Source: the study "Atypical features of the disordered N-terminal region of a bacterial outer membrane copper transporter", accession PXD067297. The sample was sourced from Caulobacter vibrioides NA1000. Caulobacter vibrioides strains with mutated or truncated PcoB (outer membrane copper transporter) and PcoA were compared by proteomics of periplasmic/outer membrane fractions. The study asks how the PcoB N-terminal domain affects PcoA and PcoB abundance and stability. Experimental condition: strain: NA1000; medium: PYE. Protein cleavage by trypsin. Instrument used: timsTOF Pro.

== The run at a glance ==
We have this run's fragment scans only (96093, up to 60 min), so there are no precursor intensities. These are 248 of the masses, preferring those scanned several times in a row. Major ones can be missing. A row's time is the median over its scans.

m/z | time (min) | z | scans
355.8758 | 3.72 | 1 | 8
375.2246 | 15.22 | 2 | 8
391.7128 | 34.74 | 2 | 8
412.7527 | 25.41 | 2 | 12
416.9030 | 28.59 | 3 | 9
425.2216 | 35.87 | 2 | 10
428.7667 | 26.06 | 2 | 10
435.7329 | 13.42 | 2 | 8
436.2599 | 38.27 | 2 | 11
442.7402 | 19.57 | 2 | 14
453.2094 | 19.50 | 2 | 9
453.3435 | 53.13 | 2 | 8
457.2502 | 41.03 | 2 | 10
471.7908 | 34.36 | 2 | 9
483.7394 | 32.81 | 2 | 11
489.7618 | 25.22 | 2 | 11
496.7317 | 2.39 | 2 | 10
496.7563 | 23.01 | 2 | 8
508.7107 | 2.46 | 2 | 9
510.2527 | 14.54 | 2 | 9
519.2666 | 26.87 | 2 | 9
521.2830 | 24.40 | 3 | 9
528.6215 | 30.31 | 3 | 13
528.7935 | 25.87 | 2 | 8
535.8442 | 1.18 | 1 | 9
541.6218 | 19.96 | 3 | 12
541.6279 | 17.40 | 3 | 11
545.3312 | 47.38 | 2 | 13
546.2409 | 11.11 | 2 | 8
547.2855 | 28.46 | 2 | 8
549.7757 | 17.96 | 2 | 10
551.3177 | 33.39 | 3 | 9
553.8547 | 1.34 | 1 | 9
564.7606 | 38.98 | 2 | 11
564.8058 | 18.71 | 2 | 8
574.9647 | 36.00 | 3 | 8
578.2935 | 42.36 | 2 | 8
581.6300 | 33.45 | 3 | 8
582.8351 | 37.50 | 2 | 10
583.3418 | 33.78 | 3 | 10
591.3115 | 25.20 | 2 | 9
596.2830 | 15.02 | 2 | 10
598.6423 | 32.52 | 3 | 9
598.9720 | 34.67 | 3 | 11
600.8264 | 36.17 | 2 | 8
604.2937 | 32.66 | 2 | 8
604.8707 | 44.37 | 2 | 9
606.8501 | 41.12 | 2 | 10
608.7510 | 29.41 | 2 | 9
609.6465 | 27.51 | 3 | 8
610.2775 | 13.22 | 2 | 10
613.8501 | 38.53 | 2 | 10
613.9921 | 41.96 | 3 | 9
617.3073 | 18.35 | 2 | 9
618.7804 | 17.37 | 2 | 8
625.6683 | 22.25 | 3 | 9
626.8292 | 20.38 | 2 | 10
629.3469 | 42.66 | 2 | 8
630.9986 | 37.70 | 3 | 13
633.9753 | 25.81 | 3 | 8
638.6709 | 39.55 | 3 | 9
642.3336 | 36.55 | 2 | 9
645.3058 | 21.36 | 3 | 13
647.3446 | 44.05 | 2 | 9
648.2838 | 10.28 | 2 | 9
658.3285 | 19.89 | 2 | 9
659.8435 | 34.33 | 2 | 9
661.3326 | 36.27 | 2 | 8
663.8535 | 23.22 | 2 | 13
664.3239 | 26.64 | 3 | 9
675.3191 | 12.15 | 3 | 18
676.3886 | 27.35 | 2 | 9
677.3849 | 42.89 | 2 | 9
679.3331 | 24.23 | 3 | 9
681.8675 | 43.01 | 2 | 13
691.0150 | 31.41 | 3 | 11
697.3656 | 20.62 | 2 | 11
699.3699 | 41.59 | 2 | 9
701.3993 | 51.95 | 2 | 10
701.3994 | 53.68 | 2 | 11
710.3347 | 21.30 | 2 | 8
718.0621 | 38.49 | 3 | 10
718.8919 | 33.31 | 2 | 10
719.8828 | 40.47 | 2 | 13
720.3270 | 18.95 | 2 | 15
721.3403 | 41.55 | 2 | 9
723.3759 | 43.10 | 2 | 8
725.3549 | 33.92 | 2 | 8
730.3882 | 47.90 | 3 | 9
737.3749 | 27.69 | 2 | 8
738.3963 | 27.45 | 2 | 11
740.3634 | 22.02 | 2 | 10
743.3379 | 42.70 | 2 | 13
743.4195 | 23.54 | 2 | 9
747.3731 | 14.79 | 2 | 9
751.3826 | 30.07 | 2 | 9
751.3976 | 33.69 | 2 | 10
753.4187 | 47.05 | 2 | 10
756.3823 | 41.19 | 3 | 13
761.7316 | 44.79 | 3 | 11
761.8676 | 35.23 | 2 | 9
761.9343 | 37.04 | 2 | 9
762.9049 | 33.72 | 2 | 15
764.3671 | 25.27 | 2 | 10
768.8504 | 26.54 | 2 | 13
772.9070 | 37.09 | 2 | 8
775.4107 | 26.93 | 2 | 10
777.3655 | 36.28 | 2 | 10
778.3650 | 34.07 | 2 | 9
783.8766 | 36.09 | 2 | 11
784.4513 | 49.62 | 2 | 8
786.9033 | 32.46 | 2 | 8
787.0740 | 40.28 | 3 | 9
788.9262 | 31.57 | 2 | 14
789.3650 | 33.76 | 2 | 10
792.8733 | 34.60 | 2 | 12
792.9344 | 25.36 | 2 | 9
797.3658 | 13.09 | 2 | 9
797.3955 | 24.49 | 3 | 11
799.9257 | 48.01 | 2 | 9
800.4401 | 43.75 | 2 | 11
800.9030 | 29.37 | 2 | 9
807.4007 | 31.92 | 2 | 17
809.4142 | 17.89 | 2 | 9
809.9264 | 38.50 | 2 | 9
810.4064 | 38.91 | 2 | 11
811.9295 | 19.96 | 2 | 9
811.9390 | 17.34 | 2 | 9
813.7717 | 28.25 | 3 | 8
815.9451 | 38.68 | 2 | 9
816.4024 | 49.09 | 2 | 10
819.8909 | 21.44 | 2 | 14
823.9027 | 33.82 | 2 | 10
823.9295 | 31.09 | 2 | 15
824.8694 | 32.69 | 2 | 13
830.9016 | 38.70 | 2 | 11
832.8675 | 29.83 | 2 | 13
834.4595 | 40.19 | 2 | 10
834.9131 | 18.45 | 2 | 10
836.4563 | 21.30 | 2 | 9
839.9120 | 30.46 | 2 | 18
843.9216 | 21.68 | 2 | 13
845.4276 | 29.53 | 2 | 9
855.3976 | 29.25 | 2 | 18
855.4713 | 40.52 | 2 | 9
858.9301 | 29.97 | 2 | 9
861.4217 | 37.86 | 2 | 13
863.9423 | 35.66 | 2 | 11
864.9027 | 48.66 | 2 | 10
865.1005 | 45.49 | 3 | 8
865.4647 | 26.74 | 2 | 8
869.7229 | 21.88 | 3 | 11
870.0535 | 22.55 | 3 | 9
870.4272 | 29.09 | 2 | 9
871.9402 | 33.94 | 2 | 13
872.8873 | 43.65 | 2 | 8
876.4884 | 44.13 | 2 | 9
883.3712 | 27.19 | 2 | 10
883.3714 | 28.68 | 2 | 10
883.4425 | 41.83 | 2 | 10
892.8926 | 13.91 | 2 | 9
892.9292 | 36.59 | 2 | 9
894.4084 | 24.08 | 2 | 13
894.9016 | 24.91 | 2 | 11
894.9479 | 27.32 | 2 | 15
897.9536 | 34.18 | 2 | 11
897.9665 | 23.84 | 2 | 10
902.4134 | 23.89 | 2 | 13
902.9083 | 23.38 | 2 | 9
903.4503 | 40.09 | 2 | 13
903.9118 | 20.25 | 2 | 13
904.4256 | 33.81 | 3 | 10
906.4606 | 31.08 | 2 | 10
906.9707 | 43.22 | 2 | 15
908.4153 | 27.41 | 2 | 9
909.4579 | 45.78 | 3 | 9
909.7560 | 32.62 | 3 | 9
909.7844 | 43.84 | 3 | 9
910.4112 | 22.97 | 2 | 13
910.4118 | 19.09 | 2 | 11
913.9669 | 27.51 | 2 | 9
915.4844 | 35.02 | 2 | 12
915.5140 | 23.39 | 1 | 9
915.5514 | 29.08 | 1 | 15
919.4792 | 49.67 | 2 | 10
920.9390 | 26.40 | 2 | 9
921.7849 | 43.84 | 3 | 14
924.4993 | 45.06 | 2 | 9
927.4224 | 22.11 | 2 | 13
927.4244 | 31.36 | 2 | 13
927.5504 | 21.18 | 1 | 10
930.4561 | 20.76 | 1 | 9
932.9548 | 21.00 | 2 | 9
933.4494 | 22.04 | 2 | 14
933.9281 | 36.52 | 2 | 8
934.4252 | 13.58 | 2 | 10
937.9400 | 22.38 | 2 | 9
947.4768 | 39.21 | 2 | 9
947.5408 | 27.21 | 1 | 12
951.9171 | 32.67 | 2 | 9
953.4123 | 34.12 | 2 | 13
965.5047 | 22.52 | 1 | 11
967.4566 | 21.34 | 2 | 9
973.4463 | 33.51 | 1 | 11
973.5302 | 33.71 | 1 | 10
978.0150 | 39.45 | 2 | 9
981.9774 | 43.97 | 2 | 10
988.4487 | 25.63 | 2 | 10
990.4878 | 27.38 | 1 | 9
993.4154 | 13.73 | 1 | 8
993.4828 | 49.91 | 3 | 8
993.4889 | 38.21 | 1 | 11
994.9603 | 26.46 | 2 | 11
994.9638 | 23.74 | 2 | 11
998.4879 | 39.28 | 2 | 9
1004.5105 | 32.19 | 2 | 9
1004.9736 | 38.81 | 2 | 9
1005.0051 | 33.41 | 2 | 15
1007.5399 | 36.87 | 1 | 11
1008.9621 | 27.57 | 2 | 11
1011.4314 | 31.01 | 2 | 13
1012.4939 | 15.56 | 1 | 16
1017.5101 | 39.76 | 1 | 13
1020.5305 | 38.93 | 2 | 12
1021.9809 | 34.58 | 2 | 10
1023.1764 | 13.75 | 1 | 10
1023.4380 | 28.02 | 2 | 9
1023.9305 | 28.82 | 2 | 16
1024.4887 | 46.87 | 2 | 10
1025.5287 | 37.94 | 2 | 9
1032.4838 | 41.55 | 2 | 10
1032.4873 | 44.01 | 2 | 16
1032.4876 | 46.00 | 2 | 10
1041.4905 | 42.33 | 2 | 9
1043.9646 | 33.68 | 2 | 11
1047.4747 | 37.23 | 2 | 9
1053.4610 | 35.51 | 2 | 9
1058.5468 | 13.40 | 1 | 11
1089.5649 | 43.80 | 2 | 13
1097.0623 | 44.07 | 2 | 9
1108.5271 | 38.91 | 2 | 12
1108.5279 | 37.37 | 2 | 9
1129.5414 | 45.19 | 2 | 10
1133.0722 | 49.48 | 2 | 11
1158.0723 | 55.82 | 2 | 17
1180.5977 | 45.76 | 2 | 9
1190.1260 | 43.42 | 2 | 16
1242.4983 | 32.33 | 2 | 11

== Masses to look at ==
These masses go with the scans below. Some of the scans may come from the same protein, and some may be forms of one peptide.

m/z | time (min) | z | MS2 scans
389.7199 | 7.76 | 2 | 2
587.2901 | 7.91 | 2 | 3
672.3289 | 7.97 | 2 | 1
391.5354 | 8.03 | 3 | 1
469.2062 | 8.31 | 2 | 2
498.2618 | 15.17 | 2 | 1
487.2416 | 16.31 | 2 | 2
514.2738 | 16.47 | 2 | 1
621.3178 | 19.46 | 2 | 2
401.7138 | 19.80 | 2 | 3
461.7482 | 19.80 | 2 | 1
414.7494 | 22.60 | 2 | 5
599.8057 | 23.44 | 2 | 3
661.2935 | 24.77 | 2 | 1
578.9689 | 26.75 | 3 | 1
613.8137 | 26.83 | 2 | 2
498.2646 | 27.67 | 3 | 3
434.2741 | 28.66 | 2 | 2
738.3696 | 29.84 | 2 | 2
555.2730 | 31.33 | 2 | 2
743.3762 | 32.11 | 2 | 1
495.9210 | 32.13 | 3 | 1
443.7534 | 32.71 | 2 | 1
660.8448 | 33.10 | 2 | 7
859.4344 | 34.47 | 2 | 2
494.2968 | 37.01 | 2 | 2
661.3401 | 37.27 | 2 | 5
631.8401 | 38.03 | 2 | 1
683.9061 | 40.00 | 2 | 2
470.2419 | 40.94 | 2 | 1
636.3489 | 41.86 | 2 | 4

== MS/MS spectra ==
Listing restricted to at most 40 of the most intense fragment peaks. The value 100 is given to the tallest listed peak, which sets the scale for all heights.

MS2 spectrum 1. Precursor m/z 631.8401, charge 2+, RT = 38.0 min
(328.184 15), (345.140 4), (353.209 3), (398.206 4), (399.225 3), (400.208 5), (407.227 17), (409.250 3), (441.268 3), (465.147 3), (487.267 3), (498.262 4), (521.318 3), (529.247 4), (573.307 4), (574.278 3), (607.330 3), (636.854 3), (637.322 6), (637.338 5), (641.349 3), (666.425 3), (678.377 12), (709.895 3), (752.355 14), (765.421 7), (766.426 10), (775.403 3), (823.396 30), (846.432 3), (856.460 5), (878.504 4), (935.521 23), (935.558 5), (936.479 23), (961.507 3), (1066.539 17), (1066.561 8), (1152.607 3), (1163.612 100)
Annotation: y11 = 1163.612 | y9 = 935.521 | y3 = 407.227 | y6 = 678.377 | y10 = 1066.561 | y7 = 765.421 | b9 = 856.460 | y8 = 878.504 | y11-H2O²⁺ = 573.307
Call: VPMGLSSALPYK
Confidence: 0.90
Protein: 3-ketoacyl-CoA thiolase (CCNA_00820, A0A0H3C6D4)

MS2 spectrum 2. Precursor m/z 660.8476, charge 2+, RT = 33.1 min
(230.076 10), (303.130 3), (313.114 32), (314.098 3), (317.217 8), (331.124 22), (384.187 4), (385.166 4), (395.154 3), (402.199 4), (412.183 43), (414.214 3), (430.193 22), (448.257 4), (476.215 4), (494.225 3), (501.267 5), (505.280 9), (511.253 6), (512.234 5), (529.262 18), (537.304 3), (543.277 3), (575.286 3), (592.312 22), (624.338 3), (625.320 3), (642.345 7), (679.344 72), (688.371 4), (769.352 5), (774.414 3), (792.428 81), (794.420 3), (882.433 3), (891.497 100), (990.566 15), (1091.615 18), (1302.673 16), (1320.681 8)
Annotation: y9 = 891.497 | y8 = 792.428 | y7 = 679.344 | b4-H2O = 412.183 | b3-H2O = 313.114 | b3 = 331.124 | b4 = 430.193 | y6 = 592.312 | b5 = 529.262 | y11 = 1091.615 | y10 = 990.566 | b2 = 230.076 | y5 = 505.280 | y3 = 317.217 | parent = 1320.681 | b6 = 642.345 | b5-H2O = 511.253 | a5 = 501.267 | b5-NH3 = 512.234 | a4 = 402.199 | y4 = 448.257 | y6-NH3 = 575.286 | b6-H2O = 624.338 | y11-H2O²⁺ = 537.304 | b3-NH3 = 314.098 | y8-H2O = 774.414 | b6-NH3 = 625.320 | a3 = 303.130
Call: NDTVVLSSGMIGK
Confidence: 0.99
Protein: Sec translocon accessory complex subunit YajC (CCNA_02071, A0A0H3CB17)

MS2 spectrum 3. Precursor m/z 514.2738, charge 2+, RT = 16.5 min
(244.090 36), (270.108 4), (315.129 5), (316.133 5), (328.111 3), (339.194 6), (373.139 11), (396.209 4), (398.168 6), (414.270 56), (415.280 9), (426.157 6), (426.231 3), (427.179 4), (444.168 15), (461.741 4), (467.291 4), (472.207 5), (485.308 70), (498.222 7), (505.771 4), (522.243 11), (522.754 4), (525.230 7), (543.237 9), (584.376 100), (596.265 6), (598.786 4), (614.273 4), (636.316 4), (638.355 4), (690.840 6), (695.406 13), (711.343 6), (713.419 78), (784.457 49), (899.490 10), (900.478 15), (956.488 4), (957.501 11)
Annotation: y6 = 584.376 | y7 = 713.419 | y5 = 485.308 | y4 = 414.270 | y8 = 784.457 | b3 = 244.090 | b5 = 444.168 | y7-H2O = 695.406 | y9 = 899.490 | b6 = 543.237 | b6-H2O = 525.230 | b7-H2O = 596.265 | b8 = 711.343 | b5-H2O = 426.157 | b4 = 315.129 | parent-NH3²⁺ = 505.771 | y10 = 956.488 | b7 = 614.273
Call: AGDAEVAPAVK
Confidence: 0.99
Protein: Alanine racemase (alr, Q9A7Q9)

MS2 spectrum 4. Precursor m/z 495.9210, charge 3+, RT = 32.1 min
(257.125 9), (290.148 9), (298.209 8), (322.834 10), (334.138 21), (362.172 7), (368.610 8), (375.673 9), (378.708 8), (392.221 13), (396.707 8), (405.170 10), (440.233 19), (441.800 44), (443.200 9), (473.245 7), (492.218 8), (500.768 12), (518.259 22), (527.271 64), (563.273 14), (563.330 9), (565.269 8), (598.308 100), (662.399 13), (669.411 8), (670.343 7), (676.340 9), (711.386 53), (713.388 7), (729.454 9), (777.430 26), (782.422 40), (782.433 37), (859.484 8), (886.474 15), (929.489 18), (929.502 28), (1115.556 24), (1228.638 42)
Annotation: y5 = 598.308 | y4 = 527.271 | y6 = 711.386 | y11 = 1228.638 | y7 = 782.422 | y10 = 1115.556 | int(DAF) = 334.138 | y3 = 440.233 | y8 = 929.489 | y9²⁺ = 500.768 | int(AFA) = 290.148 | y12-NH3²⁺ = 670.343
Call: EQLDAFALASHQR
Confidence: 0.99
Protein: 3-ketoacyl-CoA thiolase (CCNA_00820, A0A0H3C6D4)

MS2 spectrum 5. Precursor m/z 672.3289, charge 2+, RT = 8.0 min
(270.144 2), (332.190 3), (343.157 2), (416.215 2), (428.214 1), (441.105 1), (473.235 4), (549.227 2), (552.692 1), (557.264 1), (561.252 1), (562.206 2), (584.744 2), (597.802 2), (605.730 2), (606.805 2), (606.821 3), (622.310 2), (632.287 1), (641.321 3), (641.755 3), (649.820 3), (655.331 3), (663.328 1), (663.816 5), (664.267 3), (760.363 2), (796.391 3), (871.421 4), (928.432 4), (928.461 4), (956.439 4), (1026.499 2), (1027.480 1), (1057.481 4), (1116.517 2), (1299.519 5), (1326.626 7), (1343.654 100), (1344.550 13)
Annotation: parent = 1343.654 | parent-NH3²⁺ = 663.816 | y9 = 928.461 | y10 = 1057.481 | b7 = 655.331 | b3-NH3 = 270.144 | y7 = 760.363 | b4 = 416.215 | b11 = 1026.499 | b12-NH3²⁺ = 597.802 | parent-H2O²⁺ = 663.328
Call: TKGEPAAANDAK(cam)N
Confidence: 0.20
Other candidates: TK(cam)GEPAAANDAKN (prob. 0.15); none of these (prob. 0.65)
Protein: Sec translocon accessory complex subunit YajC (CCNA_02071, A0A0H3CB17), if the peptide is right

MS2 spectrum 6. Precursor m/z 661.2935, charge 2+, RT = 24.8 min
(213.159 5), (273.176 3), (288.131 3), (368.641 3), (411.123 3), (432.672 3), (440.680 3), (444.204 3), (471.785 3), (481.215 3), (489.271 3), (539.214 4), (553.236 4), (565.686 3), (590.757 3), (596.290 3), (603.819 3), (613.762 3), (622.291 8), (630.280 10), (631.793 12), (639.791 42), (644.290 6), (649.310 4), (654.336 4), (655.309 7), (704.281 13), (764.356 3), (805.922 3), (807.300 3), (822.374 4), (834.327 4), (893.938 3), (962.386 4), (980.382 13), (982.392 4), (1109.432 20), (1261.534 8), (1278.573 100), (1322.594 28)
Annotation: no assignments
Call: not identified

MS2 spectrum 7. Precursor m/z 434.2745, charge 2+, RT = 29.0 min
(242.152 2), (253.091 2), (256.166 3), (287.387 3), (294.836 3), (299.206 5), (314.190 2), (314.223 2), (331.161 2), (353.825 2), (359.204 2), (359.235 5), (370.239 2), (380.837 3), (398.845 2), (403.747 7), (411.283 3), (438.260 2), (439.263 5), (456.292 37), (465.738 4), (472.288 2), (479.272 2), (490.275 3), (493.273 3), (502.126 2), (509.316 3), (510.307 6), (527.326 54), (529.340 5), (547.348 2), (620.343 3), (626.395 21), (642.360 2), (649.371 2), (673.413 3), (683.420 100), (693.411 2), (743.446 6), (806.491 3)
Annotation: y7 = 683.420 | y5 = 527.326 | y4 = 456.292 | y6 = 626.395 | y5-NH3 = 510.307 | y4-NH3 = 439.263 | y3 = 359.235 | b6 = 509.316 | b3 = 242.152
Call: ALGVAPLAR
Confidence: 0.99
Protein: 3-ketoacyl-CoA thiolase (CCNA_00820, A0A0H3C6D4)

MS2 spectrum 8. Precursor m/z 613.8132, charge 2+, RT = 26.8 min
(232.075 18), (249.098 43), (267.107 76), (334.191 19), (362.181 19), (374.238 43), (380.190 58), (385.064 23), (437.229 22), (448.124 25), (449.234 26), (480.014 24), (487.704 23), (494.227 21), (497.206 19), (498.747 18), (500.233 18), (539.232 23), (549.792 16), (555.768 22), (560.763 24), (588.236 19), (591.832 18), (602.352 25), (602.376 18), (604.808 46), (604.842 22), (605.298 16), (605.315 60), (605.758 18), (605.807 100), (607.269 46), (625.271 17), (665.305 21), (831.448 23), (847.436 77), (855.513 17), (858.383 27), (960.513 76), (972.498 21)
Annotation: y7 = 847.436 | b2 = 267.107 | y8 = 960.513 | parent-H2O²⁺+i = 605.315 | b3 = 380.190 | parent-H2O²⁺ = 604.808 | b5-H2O = 607.269 | b2-H2O = 249.098 | y3 = 374.238 | y5 = 602.352 | b4 = 494.227 | b3-H2O = 362.181 | b5 = 625.271 | parent-NH3²⁺ = 605.298
Call: EHLNMLN(deam)NLK
Confidence: 0.98
Protein: Sec translocon accessory complex subunit YajC (CCNA_02071, A0A0H3CB17)

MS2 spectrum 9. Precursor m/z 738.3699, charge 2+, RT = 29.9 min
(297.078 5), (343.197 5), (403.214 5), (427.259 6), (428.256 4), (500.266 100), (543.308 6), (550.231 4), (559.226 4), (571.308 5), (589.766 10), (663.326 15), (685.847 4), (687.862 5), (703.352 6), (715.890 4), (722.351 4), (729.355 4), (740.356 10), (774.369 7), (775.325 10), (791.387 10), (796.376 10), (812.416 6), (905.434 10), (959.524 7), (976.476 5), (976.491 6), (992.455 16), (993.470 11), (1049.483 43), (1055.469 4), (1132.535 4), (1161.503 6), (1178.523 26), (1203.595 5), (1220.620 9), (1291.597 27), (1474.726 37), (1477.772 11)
Annotation: y4 = 500.266 | y9 = 1049.483 | y11 = 1291.597 | y10 = 1178.523 | y8 = 992.455 | y5 = 663.326 | y7 = 905.434 | y10²⁺ = 589.766 | y6 = 791.387 | b8-NH3 = 796.376 | y6-NH3 = 774.369 | b4 = 427.259 | y10-NH3 = 1161.503 | y3 = 403.214 | b9 = 976.476 | b6 = 571.308 | parent-H2O²⁺ = 729.355
Call: ALIEGSNQYPPMR
Confidence: 0.99
Protein: Aspartate aminotransferase (CCNA_00775, A0A0H3C4K9)

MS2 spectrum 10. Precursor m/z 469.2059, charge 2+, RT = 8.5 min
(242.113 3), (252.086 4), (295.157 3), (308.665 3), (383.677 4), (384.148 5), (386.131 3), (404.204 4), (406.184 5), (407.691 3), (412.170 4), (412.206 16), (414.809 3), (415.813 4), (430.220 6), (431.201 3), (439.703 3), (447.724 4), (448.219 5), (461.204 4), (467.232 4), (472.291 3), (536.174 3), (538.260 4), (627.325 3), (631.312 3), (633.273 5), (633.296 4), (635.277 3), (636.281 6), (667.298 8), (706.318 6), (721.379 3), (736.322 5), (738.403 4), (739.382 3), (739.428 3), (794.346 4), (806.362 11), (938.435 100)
Annotation: y7 = 806.362
Call: MTDAQDTR
Confidence: 0.60
Other candidates: none of these (prob. 0.40)
Protein: Alanine racemase (alr, Q9A7Q9), if the peptide is right

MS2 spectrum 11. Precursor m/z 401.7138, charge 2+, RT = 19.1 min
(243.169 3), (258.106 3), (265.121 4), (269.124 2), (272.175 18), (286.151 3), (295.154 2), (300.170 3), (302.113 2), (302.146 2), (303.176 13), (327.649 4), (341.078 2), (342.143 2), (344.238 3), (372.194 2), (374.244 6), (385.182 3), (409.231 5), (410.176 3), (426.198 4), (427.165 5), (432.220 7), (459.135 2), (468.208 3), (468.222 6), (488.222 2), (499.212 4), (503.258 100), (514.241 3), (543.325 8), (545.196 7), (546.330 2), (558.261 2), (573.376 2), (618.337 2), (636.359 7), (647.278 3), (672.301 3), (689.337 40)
Annotation: y5 = 503.258 | y6 = 689.337 | a2 = 272.175 | y3 = 303.176 | y4 = 432.220 | b2 = 300.170 | y3-NH3 = 286.151
Call: LWAEGAR
Confidence: 0.95
Protein: Alanine racemase (alr, Q9A7Q9)

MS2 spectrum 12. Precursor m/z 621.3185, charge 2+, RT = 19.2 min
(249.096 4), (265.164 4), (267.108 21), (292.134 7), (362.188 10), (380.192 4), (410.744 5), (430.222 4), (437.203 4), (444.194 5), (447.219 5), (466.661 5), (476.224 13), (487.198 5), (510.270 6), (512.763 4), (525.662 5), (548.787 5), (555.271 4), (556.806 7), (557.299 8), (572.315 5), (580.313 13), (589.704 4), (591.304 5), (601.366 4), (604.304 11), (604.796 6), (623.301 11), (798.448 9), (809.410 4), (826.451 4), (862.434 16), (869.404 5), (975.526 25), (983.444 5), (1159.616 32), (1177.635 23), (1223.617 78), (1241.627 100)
Against scan 8, the neutral mass is about 15.01 Da heavier. The peaks in common include scan 8's b2 and b3. Shifted by that mass: that scan's y8 to 975.526.
Annotation: parent = 1241.627 | y8 = 975.526 | b2 = 267.108 | b4-H2O = 476.224 | y7-CH4SO = 798.448 | y5 = 601.366 | b2-H2O = 249.096 | b3 = 380.192
Call: EHLNM(ox)LNNLK
Confidence: 0.90
Protein: Sec translocon accessory complex subunit YajC (CCNA_02071, A0A0H3CB17)

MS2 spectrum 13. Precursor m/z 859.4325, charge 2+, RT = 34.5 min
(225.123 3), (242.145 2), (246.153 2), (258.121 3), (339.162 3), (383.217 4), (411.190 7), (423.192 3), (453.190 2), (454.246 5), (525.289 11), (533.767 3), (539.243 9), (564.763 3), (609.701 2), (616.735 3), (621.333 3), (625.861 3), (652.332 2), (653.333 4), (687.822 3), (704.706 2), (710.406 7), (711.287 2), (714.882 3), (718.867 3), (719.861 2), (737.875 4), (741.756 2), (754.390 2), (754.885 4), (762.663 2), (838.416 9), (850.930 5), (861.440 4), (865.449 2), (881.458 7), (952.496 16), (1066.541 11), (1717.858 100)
Annotation: parent = 1717.858 | y10 = 952.496 | y11 = 1066.541 | y5 = 525.289 | b5 = 539.243 | y9 = 881.458 | b4 = 411.190 | y4 = 454.246 | parent-NH3²⁺ = 850.930 | y3 = 383.217 | y15²⁺+i = 754.885 | y11²⁺ = 533.767 | y14²⁺ = 718.867 | y2 = 246.153 | b6 = 652.332 | y15²⁺ = 754.390
Call: (pyro)-QVAEQLNAGDALAAHAR
Confidence: 0.99
Protein: Nodulin-21 / CCC1-related protein (CCNA_00754, A0A0H3C5H0)

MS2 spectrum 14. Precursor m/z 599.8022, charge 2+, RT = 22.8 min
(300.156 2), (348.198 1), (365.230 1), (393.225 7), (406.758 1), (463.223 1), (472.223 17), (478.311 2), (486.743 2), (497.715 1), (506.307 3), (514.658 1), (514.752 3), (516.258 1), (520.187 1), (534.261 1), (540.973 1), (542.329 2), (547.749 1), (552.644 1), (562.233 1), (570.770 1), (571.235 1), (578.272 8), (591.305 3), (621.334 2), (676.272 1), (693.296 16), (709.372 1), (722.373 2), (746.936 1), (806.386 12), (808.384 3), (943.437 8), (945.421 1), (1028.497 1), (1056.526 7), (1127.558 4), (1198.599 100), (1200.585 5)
Annotation: parent = 1198.599 | y8²⁺ = 472.223 | y6 = 693.296 | y7 = 806.386 | y8 = 943.437 | y5 = 578.272 | y9 = 1056.526 | b4 = 393.225 | y10 = 1127.558 | b5 = 506.307 | b6 = 621.334 | a5 = 478.311 | b7 = 722.373 | a4 = 365.230 | y8-H2O²⁺ = 463.223 | y6-NH3 = 676.272
Call: AALHIDTGMNR
Confidence: 0.99
Protein: Alanine racemase (alr, Q9A7Q9)

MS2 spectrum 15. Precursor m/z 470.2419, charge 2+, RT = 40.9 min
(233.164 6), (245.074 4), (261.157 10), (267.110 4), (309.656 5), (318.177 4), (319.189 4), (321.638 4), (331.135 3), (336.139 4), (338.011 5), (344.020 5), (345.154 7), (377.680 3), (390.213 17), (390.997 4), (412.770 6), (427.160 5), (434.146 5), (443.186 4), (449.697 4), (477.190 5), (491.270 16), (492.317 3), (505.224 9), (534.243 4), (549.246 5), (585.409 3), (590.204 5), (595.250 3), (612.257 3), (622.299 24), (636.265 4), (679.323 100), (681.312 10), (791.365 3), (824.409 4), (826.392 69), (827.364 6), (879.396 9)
Annotation: y6 = 679.323 | y7 = 826.392 | y5 = 622.299 | y3 = 390.213 | b2 = 261.157 | int(TGW) = 345.154 | a2 = 233.164 | int(FGM) = 336.139 | b3 = 318.177
Call: LFGMTGWK
Confidence: 0.99
Protein: Aspartate aminotransferase (CCNA_00775, A0A0H3C4K9)

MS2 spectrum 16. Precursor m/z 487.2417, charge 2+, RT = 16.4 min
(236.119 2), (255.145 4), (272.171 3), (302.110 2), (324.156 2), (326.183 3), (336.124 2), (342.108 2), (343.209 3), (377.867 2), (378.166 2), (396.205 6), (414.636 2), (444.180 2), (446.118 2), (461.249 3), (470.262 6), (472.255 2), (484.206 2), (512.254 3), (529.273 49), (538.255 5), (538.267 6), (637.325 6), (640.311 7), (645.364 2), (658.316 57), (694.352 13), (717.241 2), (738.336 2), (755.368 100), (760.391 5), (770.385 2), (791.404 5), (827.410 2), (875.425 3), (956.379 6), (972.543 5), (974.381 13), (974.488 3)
Annotation: y7 = 755.368 | y6 = 658.316 | y5 = 529.273 | y6-H2O = 640.311 | y2-NH3 = 255.145 | y2 = 272.171 | y3 = 343.209 | y3-NH3 = 326.183 | y4 = 472.255 | y7-NH3 = 738.336 | int(PEGEA) = 484.206
Call: FAPEGEAPR
Confidence: 0.99
Protein: DUF2239 domain-containing protein (CCNA_02103, A0A0H3C9I6)

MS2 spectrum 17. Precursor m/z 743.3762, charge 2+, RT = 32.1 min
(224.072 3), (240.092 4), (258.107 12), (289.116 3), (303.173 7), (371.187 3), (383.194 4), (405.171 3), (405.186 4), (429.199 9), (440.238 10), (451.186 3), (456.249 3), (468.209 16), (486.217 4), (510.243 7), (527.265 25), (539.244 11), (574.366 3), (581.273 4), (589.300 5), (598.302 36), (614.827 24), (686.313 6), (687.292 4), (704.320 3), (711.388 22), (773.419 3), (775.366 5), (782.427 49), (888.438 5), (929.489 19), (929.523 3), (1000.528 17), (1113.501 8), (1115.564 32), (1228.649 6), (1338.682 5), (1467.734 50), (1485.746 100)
Same neutral mass as scan 4, at another charge and at about the same time. Shared peaks include that scan's y3, y4, y5, y6, y7, y8, y10 and y11.
Annotation: parent = 1485.746 | y7 = 782.427 | y5 = 598.302 | y10 = 1115.564 | y4 = 527.265 | y11²⁺ = 614.827 | y6 = 711.388 | y8 = 929.489 | y9 = 1000.528 | b4-H2O = 468.209 | b2 = 258.107 | b5-H2O = 539.244 | y3 = 440.238 | y4-NH3 = 510.243 | y2 = 303.173 | y11 = 1228.649 | b6-H2O = 686.313 | y12-H2O = 1338.682 | b7 = 775.366 | b8 = 888.438 | b4 = 486.217 | y5-NH3 = 581.273 | b6-NH3 = 687.292 | b3 = 371.187 | b6 = 704.320 | y8-H2O²⁺ = 456.249
Call: EQLDAFALASHQR
Confidence: 0.99
Protein: 3-ketoacyl-CoA thiolase (CCNA_00820, A0A0H3C6D4)

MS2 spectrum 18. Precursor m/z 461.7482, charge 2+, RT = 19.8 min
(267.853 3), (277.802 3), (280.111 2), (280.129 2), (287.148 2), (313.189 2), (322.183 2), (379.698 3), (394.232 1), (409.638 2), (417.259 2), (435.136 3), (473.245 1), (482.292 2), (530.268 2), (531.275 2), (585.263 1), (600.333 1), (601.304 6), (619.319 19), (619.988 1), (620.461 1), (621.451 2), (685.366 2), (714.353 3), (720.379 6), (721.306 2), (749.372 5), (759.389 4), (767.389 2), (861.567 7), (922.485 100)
Annotation: parent = 922.485 | y5 = 619.319 | b5 = 601.304 | y6-NH3²⁺ = 379.698 | b2-NH3 = 287.148 | y2 = 322.183 | b4 = 530.268
Call: FRPEAFR
Confidence: 0.85
Other candidates: none of these (prob. 0.15)
Protein: Diacylglycerol kinase related protein (CCNA_03670, A0A0H3CCS9)

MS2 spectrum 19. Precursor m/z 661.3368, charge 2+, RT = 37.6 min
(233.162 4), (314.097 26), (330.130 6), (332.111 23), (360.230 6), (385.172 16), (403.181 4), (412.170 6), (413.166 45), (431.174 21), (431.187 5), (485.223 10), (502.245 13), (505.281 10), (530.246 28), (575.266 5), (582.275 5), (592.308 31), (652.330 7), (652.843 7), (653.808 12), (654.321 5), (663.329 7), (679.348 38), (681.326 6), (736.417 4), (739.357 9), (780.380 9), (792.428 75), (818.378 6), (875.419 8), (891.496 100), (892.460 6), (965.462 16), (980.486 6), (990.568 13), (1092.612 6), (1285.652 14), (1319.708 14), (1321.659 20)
Relative to scan 2, this peptide measures about 0.98 Da heavier. Recurring here: that scan's y5, y6, y7, y8, y9 and y10. Moved by the same mass: that scan's b3 to 332.111, b4 to 431.174, b5 to 530.246.
Annotation: y9 = 891.496 | y8 = 792.428 | b4-H2O = 413.166 | y7 = 679.348 | y6 = 592.308 | b5 = 530.246 | b3-H2O = 314.097 | b3 = 332.111 | b4 = 431.174 | y10 = 990.568 | y5 = 505.281 | parent-H2O²⁺ = 652.330 | a4 = 403.181
Call: N(deam)DTVVLSSGMIGK
Confidence: 0.95
Protein: Sec translocon accessory complex subunit YajC (CCNA_02071, A0A0H3CB17)

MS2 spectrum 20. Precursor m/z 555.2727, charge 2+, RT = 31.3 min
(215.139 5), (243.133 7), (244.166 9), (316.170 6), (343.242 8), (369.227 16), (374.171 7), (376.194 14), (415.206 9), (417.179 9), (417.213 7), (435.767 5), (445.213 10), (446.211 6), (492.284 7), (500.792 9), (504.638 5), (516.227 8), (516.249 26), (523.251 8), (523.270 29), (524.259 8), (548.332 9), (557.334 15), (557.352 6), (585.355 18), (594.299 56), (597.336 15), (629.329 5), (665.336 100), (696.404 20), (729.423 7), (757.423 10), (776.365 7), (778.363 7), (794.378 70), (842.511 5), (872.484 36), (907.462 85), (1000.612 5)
Annotation: y6 = 665.336 | y8 = 907.462 | y7 = 794.378 | y5 = 594.299 | b5 = 516.249 | y3 = 376.194 | b4 = 445.213 | a4 = 417.213 | y7-H2O = 776.365 | int(LE) = 243.133 | b3 = 316.170 | int(LE-CO) = 215.139
Call: AMLEAAFSNR
Confidence: 0.99
Protein: Aspartate aminotransferase (CCNA_00775, A0A0H3C4K9)

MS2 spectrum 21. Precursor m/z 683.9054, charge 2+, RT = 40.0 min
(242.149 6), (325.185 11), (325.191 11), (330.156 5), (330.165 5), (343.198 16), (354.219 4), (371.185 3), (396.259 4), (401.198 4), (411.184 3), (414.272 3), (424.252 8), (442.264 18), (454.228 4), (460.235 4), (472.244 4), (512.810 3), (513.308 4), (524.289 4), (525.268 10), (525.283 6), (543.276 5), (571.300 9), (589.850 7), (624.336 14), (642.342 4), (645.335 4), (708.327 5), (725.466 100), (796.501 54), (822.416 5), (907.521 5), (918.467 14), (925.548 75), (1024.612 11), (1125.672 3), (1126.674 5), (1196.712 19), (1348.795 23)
Annotation: y6 = 725.466 | y8 = 925.548 | y7 = 796.501 | y11 = 1196.712 | b5 = 442.264 | b4 = 343.198 | b7-H2O = 624.336 | b4-H2O = 325.185 | y9 = 1024.612 | b6 = 571.300 | b5-H2O = 424.252 | y11-H2O²⁺ = 589.850 | b3 = 242.149 | y8-H2O = 907.521 | int(TVE) = 330.165 | b7 = 642.342 | y9²⁺+i = 513.308 | y9²⁺ = 512.810 | y10 = 1125.672 | a5 = 414.272
Call: AVATVEAPILQVR
Confidence: 0.99
Protein: Alanine racemase (alr, Q9A7Q9)

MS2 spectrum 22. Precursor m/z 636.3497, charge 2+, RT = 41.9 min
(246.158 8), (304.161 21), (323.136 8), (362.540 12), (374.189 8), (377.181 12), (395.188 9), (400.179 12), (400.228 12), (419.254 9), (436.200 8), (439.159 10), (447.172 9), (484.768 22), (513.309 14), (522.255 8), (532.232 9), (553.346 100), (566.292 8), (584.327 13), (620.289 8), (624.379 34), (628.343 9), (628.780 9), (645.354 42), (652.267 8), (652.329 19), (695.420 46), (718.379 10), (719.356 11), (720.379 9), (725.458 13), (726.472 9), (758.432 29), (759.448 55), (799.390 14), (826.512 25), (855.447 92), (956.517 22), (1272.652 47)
Annotation: y5 = 553.346 | y8 = 855.447 | y7 = 695.420 | y6 = 624.379 | y9²⁺ = 484.768 | b3 = 304.161 | b7 = 719.356 | y2 = 246.158
Call: VGFLC(cam)AAPPLAR
Confidence: 0.99
Protein: Aspartate aminotransferase (CCNA_00775, A0A0H3C4K9)

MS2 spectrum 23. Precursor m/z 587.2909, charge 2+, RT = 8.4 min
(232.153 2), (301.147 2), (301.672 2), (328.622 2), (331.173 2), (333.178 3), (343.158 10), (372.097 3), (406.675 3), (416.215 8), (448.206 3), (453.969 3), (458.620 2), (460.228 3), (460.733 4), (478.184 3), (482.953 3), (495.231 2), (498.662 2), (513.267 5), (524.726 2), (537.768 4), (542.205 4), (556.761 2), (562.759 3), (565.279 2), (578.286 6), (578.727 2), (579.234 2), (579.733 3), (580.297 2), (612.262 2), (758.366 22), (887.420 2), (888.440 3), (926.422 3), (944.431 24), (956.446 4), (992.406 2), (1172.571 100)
Annotation: y10 = 944.431 | y8 = 758.366 | b4 = 416.215 | parent-H2O²⁺ = 578.286 | b5 = 513.267 | b10 = 956.446 | y3 = 333.178 | y10-H2O = 926.422 | y4 = 448.206 | y9 = 887.420
Call: TKGEPAAAN(deam)DAK
Confidence: 0.98
Protein: Sec translocon accessory complex subunit YajC (CCNA_02071, A0A0H3CB17)

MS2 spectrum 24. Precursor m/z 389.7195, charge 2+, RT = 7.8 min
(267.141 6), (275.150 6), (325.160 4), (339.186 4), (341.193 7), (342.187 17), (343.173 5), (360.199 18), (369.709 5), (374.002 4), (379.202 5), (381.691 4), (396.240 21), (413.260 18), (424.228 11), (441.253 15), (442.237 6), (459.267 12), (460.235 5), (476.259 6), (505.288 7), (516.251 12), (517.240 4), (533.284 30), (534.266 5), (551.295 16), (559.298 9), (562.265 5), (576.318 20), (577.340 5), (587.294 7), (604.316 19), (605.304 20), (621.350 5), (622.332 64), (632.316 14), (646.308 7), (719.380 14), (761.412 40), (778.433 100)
Annotation: parent = 778.433 | y6 = 622.332 | b5 = 533.284 | y6-NH3 = 605.304 | b6 = 604.316 | y4 = 360.199 | y4-H2O = 342.187 | b5-NH3 = 516.251 | y5 = 459.267 | a5 = 505.288 | b6-NH3 = 587.294 | b5²⁺ = 267.141 | y5-NH3 = 442.237 | b4 = 476.259 | y4-NH3 = 343.173
Call: RYVGGAR
Confidence: 0.99
Protein: Alanine racemase (alr, Q9A7Q9)

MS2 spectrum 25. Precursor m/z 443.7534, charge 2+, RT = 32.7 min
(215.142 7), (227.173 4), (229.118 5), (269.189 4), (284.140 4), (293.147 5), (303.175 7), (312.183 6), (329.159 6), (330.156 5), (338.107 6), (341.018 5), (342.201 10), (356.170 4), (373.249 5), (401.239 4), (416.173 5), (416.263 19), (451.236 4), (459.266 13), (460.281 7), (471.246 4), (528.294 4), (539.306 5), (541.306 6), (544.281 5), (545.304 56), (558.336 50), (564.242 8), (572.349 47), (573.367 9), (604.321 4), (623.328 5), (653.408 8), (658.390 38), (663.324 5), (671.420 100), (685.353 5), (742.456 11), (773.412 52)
Annotation: no assignments
Call: no confident match

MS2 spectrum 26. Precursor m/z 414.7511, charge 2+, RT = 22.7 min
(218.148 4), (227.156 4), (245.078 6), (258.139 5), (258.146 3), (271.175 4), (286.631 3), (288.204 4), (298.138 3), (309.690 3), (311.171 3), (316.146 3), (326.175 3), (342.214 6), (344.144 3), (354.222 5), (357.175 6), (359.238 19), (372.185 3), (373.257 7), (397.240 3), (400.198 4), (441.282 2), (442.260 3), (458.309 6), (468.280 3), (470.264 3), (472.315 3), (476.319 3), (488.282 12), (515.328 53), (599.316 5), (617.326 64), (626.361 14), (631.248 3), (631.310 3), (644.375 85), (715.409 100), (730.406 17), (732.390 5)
Annotation: y7 = 715.409 | y6 = 644.375 | y5 = 515.328 | y3 = 359.238 | y6-H2O = 626.361 | int(AEGV) = 357.175 | y4 = 458.309 | y3-NH3 = 342.214 | y2-NH3 = 271.175 | y2 = 288.204 | b5 = 470.264 | y4-NH3 = 441.282
Call: LAEGVALR
Confidence: 0.99
Protein: Alanine racemase (alr, Q9A7Q9)

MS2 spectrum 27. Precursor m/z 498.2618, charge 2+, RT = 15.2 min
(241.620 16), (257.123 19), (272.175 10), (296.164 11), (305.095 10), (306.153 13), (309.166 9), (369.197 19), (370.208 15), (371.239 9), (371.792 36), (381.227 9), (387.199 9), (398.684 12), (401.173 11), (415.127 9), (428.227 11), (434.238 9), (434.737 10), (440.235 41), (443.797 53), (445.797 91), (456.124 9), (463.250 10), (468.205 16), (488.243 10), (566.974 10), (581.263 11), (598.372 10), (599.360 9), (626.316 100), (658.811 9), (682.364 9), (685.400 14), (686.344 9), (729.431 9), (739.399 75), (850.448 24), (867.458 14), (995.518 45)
Annotation: y5 = 626.316 | y6 = 739.399 | parent = 995.518 | y4 = 440.235 | y3 = 369.197 | b3 = 257.123 | b4 = 370.208 | y7 = 867.458 | int(QIW) = 428.227 | y7²⁺ = 434.238
Call: AGQIWAHGR
Confidence: 0.99
Protein: Diacylglycerol kinase related protein (CCNA_03670, A0A0H3CCS9)

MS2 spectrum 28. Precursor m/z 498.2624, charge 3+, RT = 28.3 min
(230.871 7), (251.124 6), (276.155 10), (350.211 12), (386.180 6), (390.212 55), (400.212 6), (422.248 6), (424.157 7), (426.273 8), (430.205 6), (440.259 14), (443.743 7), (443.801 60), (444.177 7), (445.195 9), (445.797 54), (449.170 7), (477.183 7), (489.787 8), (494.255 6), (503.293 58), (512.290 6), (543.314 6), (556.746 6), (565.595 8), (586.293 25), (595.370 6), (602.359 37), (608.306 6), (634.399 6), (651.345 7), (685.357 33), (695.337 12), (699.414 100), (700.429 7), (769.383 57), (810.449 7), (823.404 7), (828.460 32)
Annotation: b6 = 685.357 | b5 = 586.293 | y7 = 695.337 | y6 = 608.306 | b3 = 386.180
Call: RNDTVVLSSGM(ox)IGK
Confidence: 0.90
Protein: Sec translocon accessory complex subunit YajC (CCNA_02071, A0A0H3CB17)

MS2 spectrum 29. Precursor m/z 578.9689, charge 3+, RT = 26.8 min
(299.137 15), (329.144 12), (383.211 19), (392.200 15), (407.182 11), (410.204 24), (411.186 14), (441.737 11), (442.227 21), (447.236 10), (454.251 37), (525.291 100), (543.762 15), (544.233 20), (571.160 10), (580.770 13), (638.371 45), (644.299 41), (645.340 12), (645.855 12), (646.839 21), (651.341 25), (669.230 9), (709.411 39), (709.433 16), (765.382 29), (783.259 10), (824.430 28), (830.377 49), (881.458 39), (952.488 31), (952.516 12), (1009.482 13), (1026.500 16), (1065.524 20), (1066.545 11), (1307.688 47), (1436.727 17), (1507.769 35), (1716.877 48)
Relative to scan 13, this peptide measures about 17.03 Da heavier. Recurring here: scan 13's y3, y4, y5, y9, y10 and y11.
Annotation: y5 = 525.291 | y13 = 1307.688 | y6 = 638.371 | y9 = 881.458 | y7 = 709.411 | y4 = 454.251 | y15 = 1507.769 | y10 = 952.488 | b7-H2O = 765.382 | y8 = 824.430 | b6-H2O = 651.341 | b4-H2O = 410.204 | int(AEQL) = 442.227 | y3 = 383.211 | y14 = 1436.727 | b10 = 1026.500 | b4-NH3 = 411.186 | int(AEQ) = 329.144 | y13-H2O²⁺ = 645.340 | y11 = 1066.545
Call: QVAEQLNAGDALAAHAR
Confidence: 0.99
Protein: Nodulin-21 / CCC1-related protein (CCNA_00754, A0A0H3C5H0)

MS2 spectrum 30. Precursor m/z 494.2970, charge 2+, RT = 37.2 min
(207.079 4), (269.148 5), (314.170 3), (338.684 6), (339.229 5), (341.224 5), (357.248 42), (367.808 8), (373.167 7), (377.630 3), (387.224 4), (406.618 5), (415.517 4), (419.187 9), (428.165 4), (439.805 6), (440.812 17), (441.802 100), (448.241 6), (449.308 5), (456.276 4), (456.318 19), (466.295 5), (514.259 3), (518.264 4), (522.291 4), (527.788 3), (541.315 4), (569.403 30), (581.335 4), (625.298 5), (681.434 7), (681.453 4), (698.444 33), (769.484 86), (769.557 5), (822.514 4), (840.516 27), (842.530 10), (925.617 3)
Annotation: y7 = 769.484 | y3 = 357.248 | y6 = 698.444 | y5 = 569.403 | y8 = 840.516 | y4 = 456.318 | b4 = 419.187 | y8-H2O = 822.514 | int(AEI) = 314.170 | b5-H2O = 514.259
Call: FAAEIVPIK
Confidence: 0.99
Protein: 3-ketoacyl-CoA thiolase (CCNA_00820, A0A0H3C6D4)

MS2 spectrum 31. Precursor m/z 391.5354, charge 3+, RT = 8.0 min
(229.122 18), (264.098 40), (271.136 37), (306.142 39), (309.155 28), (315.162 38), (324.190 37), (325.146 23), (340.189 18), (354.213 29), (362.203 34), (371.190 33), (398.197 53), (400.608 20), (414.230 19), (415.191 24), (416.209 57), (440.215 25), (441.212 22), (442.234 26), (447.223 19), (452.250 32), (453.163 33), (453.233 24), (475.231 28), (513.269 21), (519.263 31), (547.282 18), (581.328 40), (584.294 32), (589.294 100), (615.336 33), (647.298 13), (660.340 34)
Against scan 23, this peptide measures about 0.98 Da lighter. Recurring here: that scan's b4 and b5. Shifted by that mass: that scan's y4 to 447.223.
Annotation: y6 = 589.294 | b4 = 416.209 | b4-H2O = 398.197 | y3-H2O = 315.162 | y7 = 660.340 | b6 = 584.294 | b5 = 513.269 | y4 = 447.223
Call: TKGEPAAANDAK
Confidence: 0.90
Protein: Sec translocon accessory complex subunit YajC (CCNA_02071, A0A0H3CB17)

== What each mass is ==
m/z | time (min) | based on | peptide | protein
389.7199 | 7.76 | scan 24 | RYVGGAR | alr
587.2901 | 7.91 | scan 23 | TKGEPAAAN(deam)DAK | Sec translocon accessory complex subunit YajC (A0A0H3CB17)
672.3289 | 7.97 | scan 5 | TKGEPAAANDAK(cam)N (only a guess) | Sec translocon accessory complex subunit YajC (A0A0H3CB17), if the peptide is right
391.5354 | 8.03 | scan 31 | TKGEPAAANDAK | Sec translocon accessory complex subunit YajC (A0A0H3CB17)
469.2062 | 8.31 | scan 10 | MTDAQDTR (uncertain) | alr, if the peptide is right
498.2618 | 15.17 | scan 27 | AGQIWAHGR | Diacylglycerol kinase related protein (A0A0H3CCS9)
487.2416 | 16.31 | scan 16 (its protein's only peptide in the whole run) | FAPEGEAPR | DUF2239 domain-containing protein (A0A0H3C9I6) (rests on one peptide)
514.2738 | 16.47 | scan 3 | AGDAEVAPAVK | alr
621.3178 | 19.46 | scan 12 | EHLNM(ox)LNNLK | Sec translocon accessory complex subunit YajC (A0A0H3CB17)
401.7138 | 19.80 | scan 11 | LWAEGAR | alr
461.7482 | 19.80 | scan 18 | FRPEAFR | Diacylglycerol kinase related protein (A0A0H3CCS9)
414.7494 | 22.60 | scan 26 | LAEGVALR | alr
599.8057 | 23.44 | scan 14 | AALHIDTGMNR | alr
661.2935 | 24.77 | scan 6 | unknown | -
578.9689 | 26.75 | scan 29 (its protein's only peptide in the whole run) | QVAEQLNAGDALAAHAR | Nodulin-21 / CCC1-related protein (A0A0H3C5H0) (rests on one peptide)
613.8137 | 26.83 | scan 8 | EHLNMLN(deam)NLK | Sec translocon accessory complex subunit YajC (A0A0H3CB17)
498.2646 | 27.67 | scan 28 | RNDTVVLSSGM(ox)IGK | Sec translocon accessory complex subunit YajC (A0A0H3CB17)
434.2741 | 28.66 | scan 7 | ALGVAPLAR | 3-ketoacyl-CoA thiolase (A0A0H3C6D4)
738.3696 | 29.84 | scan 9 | ALIEGSNQYPPMR | Aspartate aminotransferase (A0A0H3C4K9)
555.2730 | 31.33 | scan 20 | AMLEAAFSNR | Aspartate aminotransferase (A0A0H3C4K9)
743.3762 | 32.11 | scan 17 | EQLDAFALASHQR | 3-ketoacyl-CoA thiolase (A0A0H3C6D4)
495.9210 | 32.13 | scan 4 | EQLDAFALASHQR | 3-ketoacyl-CoA thiolase (A0A0H3C6D4)
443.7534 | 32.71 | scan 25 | unknown | -
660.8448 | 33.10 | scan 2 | NDTVVLSSGMIGK | Sec translocon accessory complex subunit YajC (A0A0H3CB17)
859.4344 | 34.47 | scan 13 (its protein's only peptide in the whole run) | (pyro)-QVAEQLNAGDALAAHAR | Nodulin-21 / CCC1-related protein (A0A0H3C5H0) (rests on one peptide)
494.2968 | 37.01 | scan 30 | FAAEIVPIK | 3-ketoacyl-CoA thiolase (A0A0H3C6D4)
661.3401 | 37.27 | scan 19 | N(deam)DTVVLSSGMIGK | Sec translocon accessory complex subunit YajC (A0A0H3CB17)
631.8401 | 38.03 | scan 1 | VPMGLSSALPYK | 3-ketoacyl-CoA thiolase (A0A0H3C6D4)
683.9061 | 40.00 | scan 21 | AVATVEAPILQVR | alr
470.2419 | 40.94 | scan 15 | LFGMTGWK | Aspartate aminotransferase (A0A0H3C4K9)
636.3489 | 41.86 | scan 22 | VGFLC(cam)AAPPLAR | Aspartate aminotransferase (A0A0H3C4K9)

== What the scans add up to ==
- Scans 1, 4, 7, 17 and 30: 4 peptides of 3-ketoacyl-CoA thiolase (CCNA_00820, A0A0H3C6D4). These scans cover residues 122-133, 171-183, 193-201 and 264-272 of its 390 residues.
- Scans 2, 8, 12, 19, 23, 28 and 31: 4 peptides of Sec translocon accessory complex subunit YajC (CCNA_02071, A0A0H3CB17). These scans cover residues 37-60 and 91-102 of its 103 residues. Scan 5 may belong here too.
- Scans 3, 11, 14, 21, 24 and 26: 6 peptides of Alanine racemase (alr, Q9A7Q9). These scans cover residues 27-37, 52-58, 65-72, 125-135, 235-247 and 358-364 of its 364 residues. Scan 10 may belong here too.
- Scans 9, 15, 20 and 22: 4 peptides of Aspartate aminotransferase (CCNA_00775, A0A0H3C4K9). These scans cover residues 49-61, 148-157 and 231-250 of its 385 residues.
- Scans 18 and 27: 2 peptides of Diacylglycerol kinase related protein (CCNA_03670, A0A0H3CCS9). These scans cover residues 243-251 and 271-277 of its 284 residues.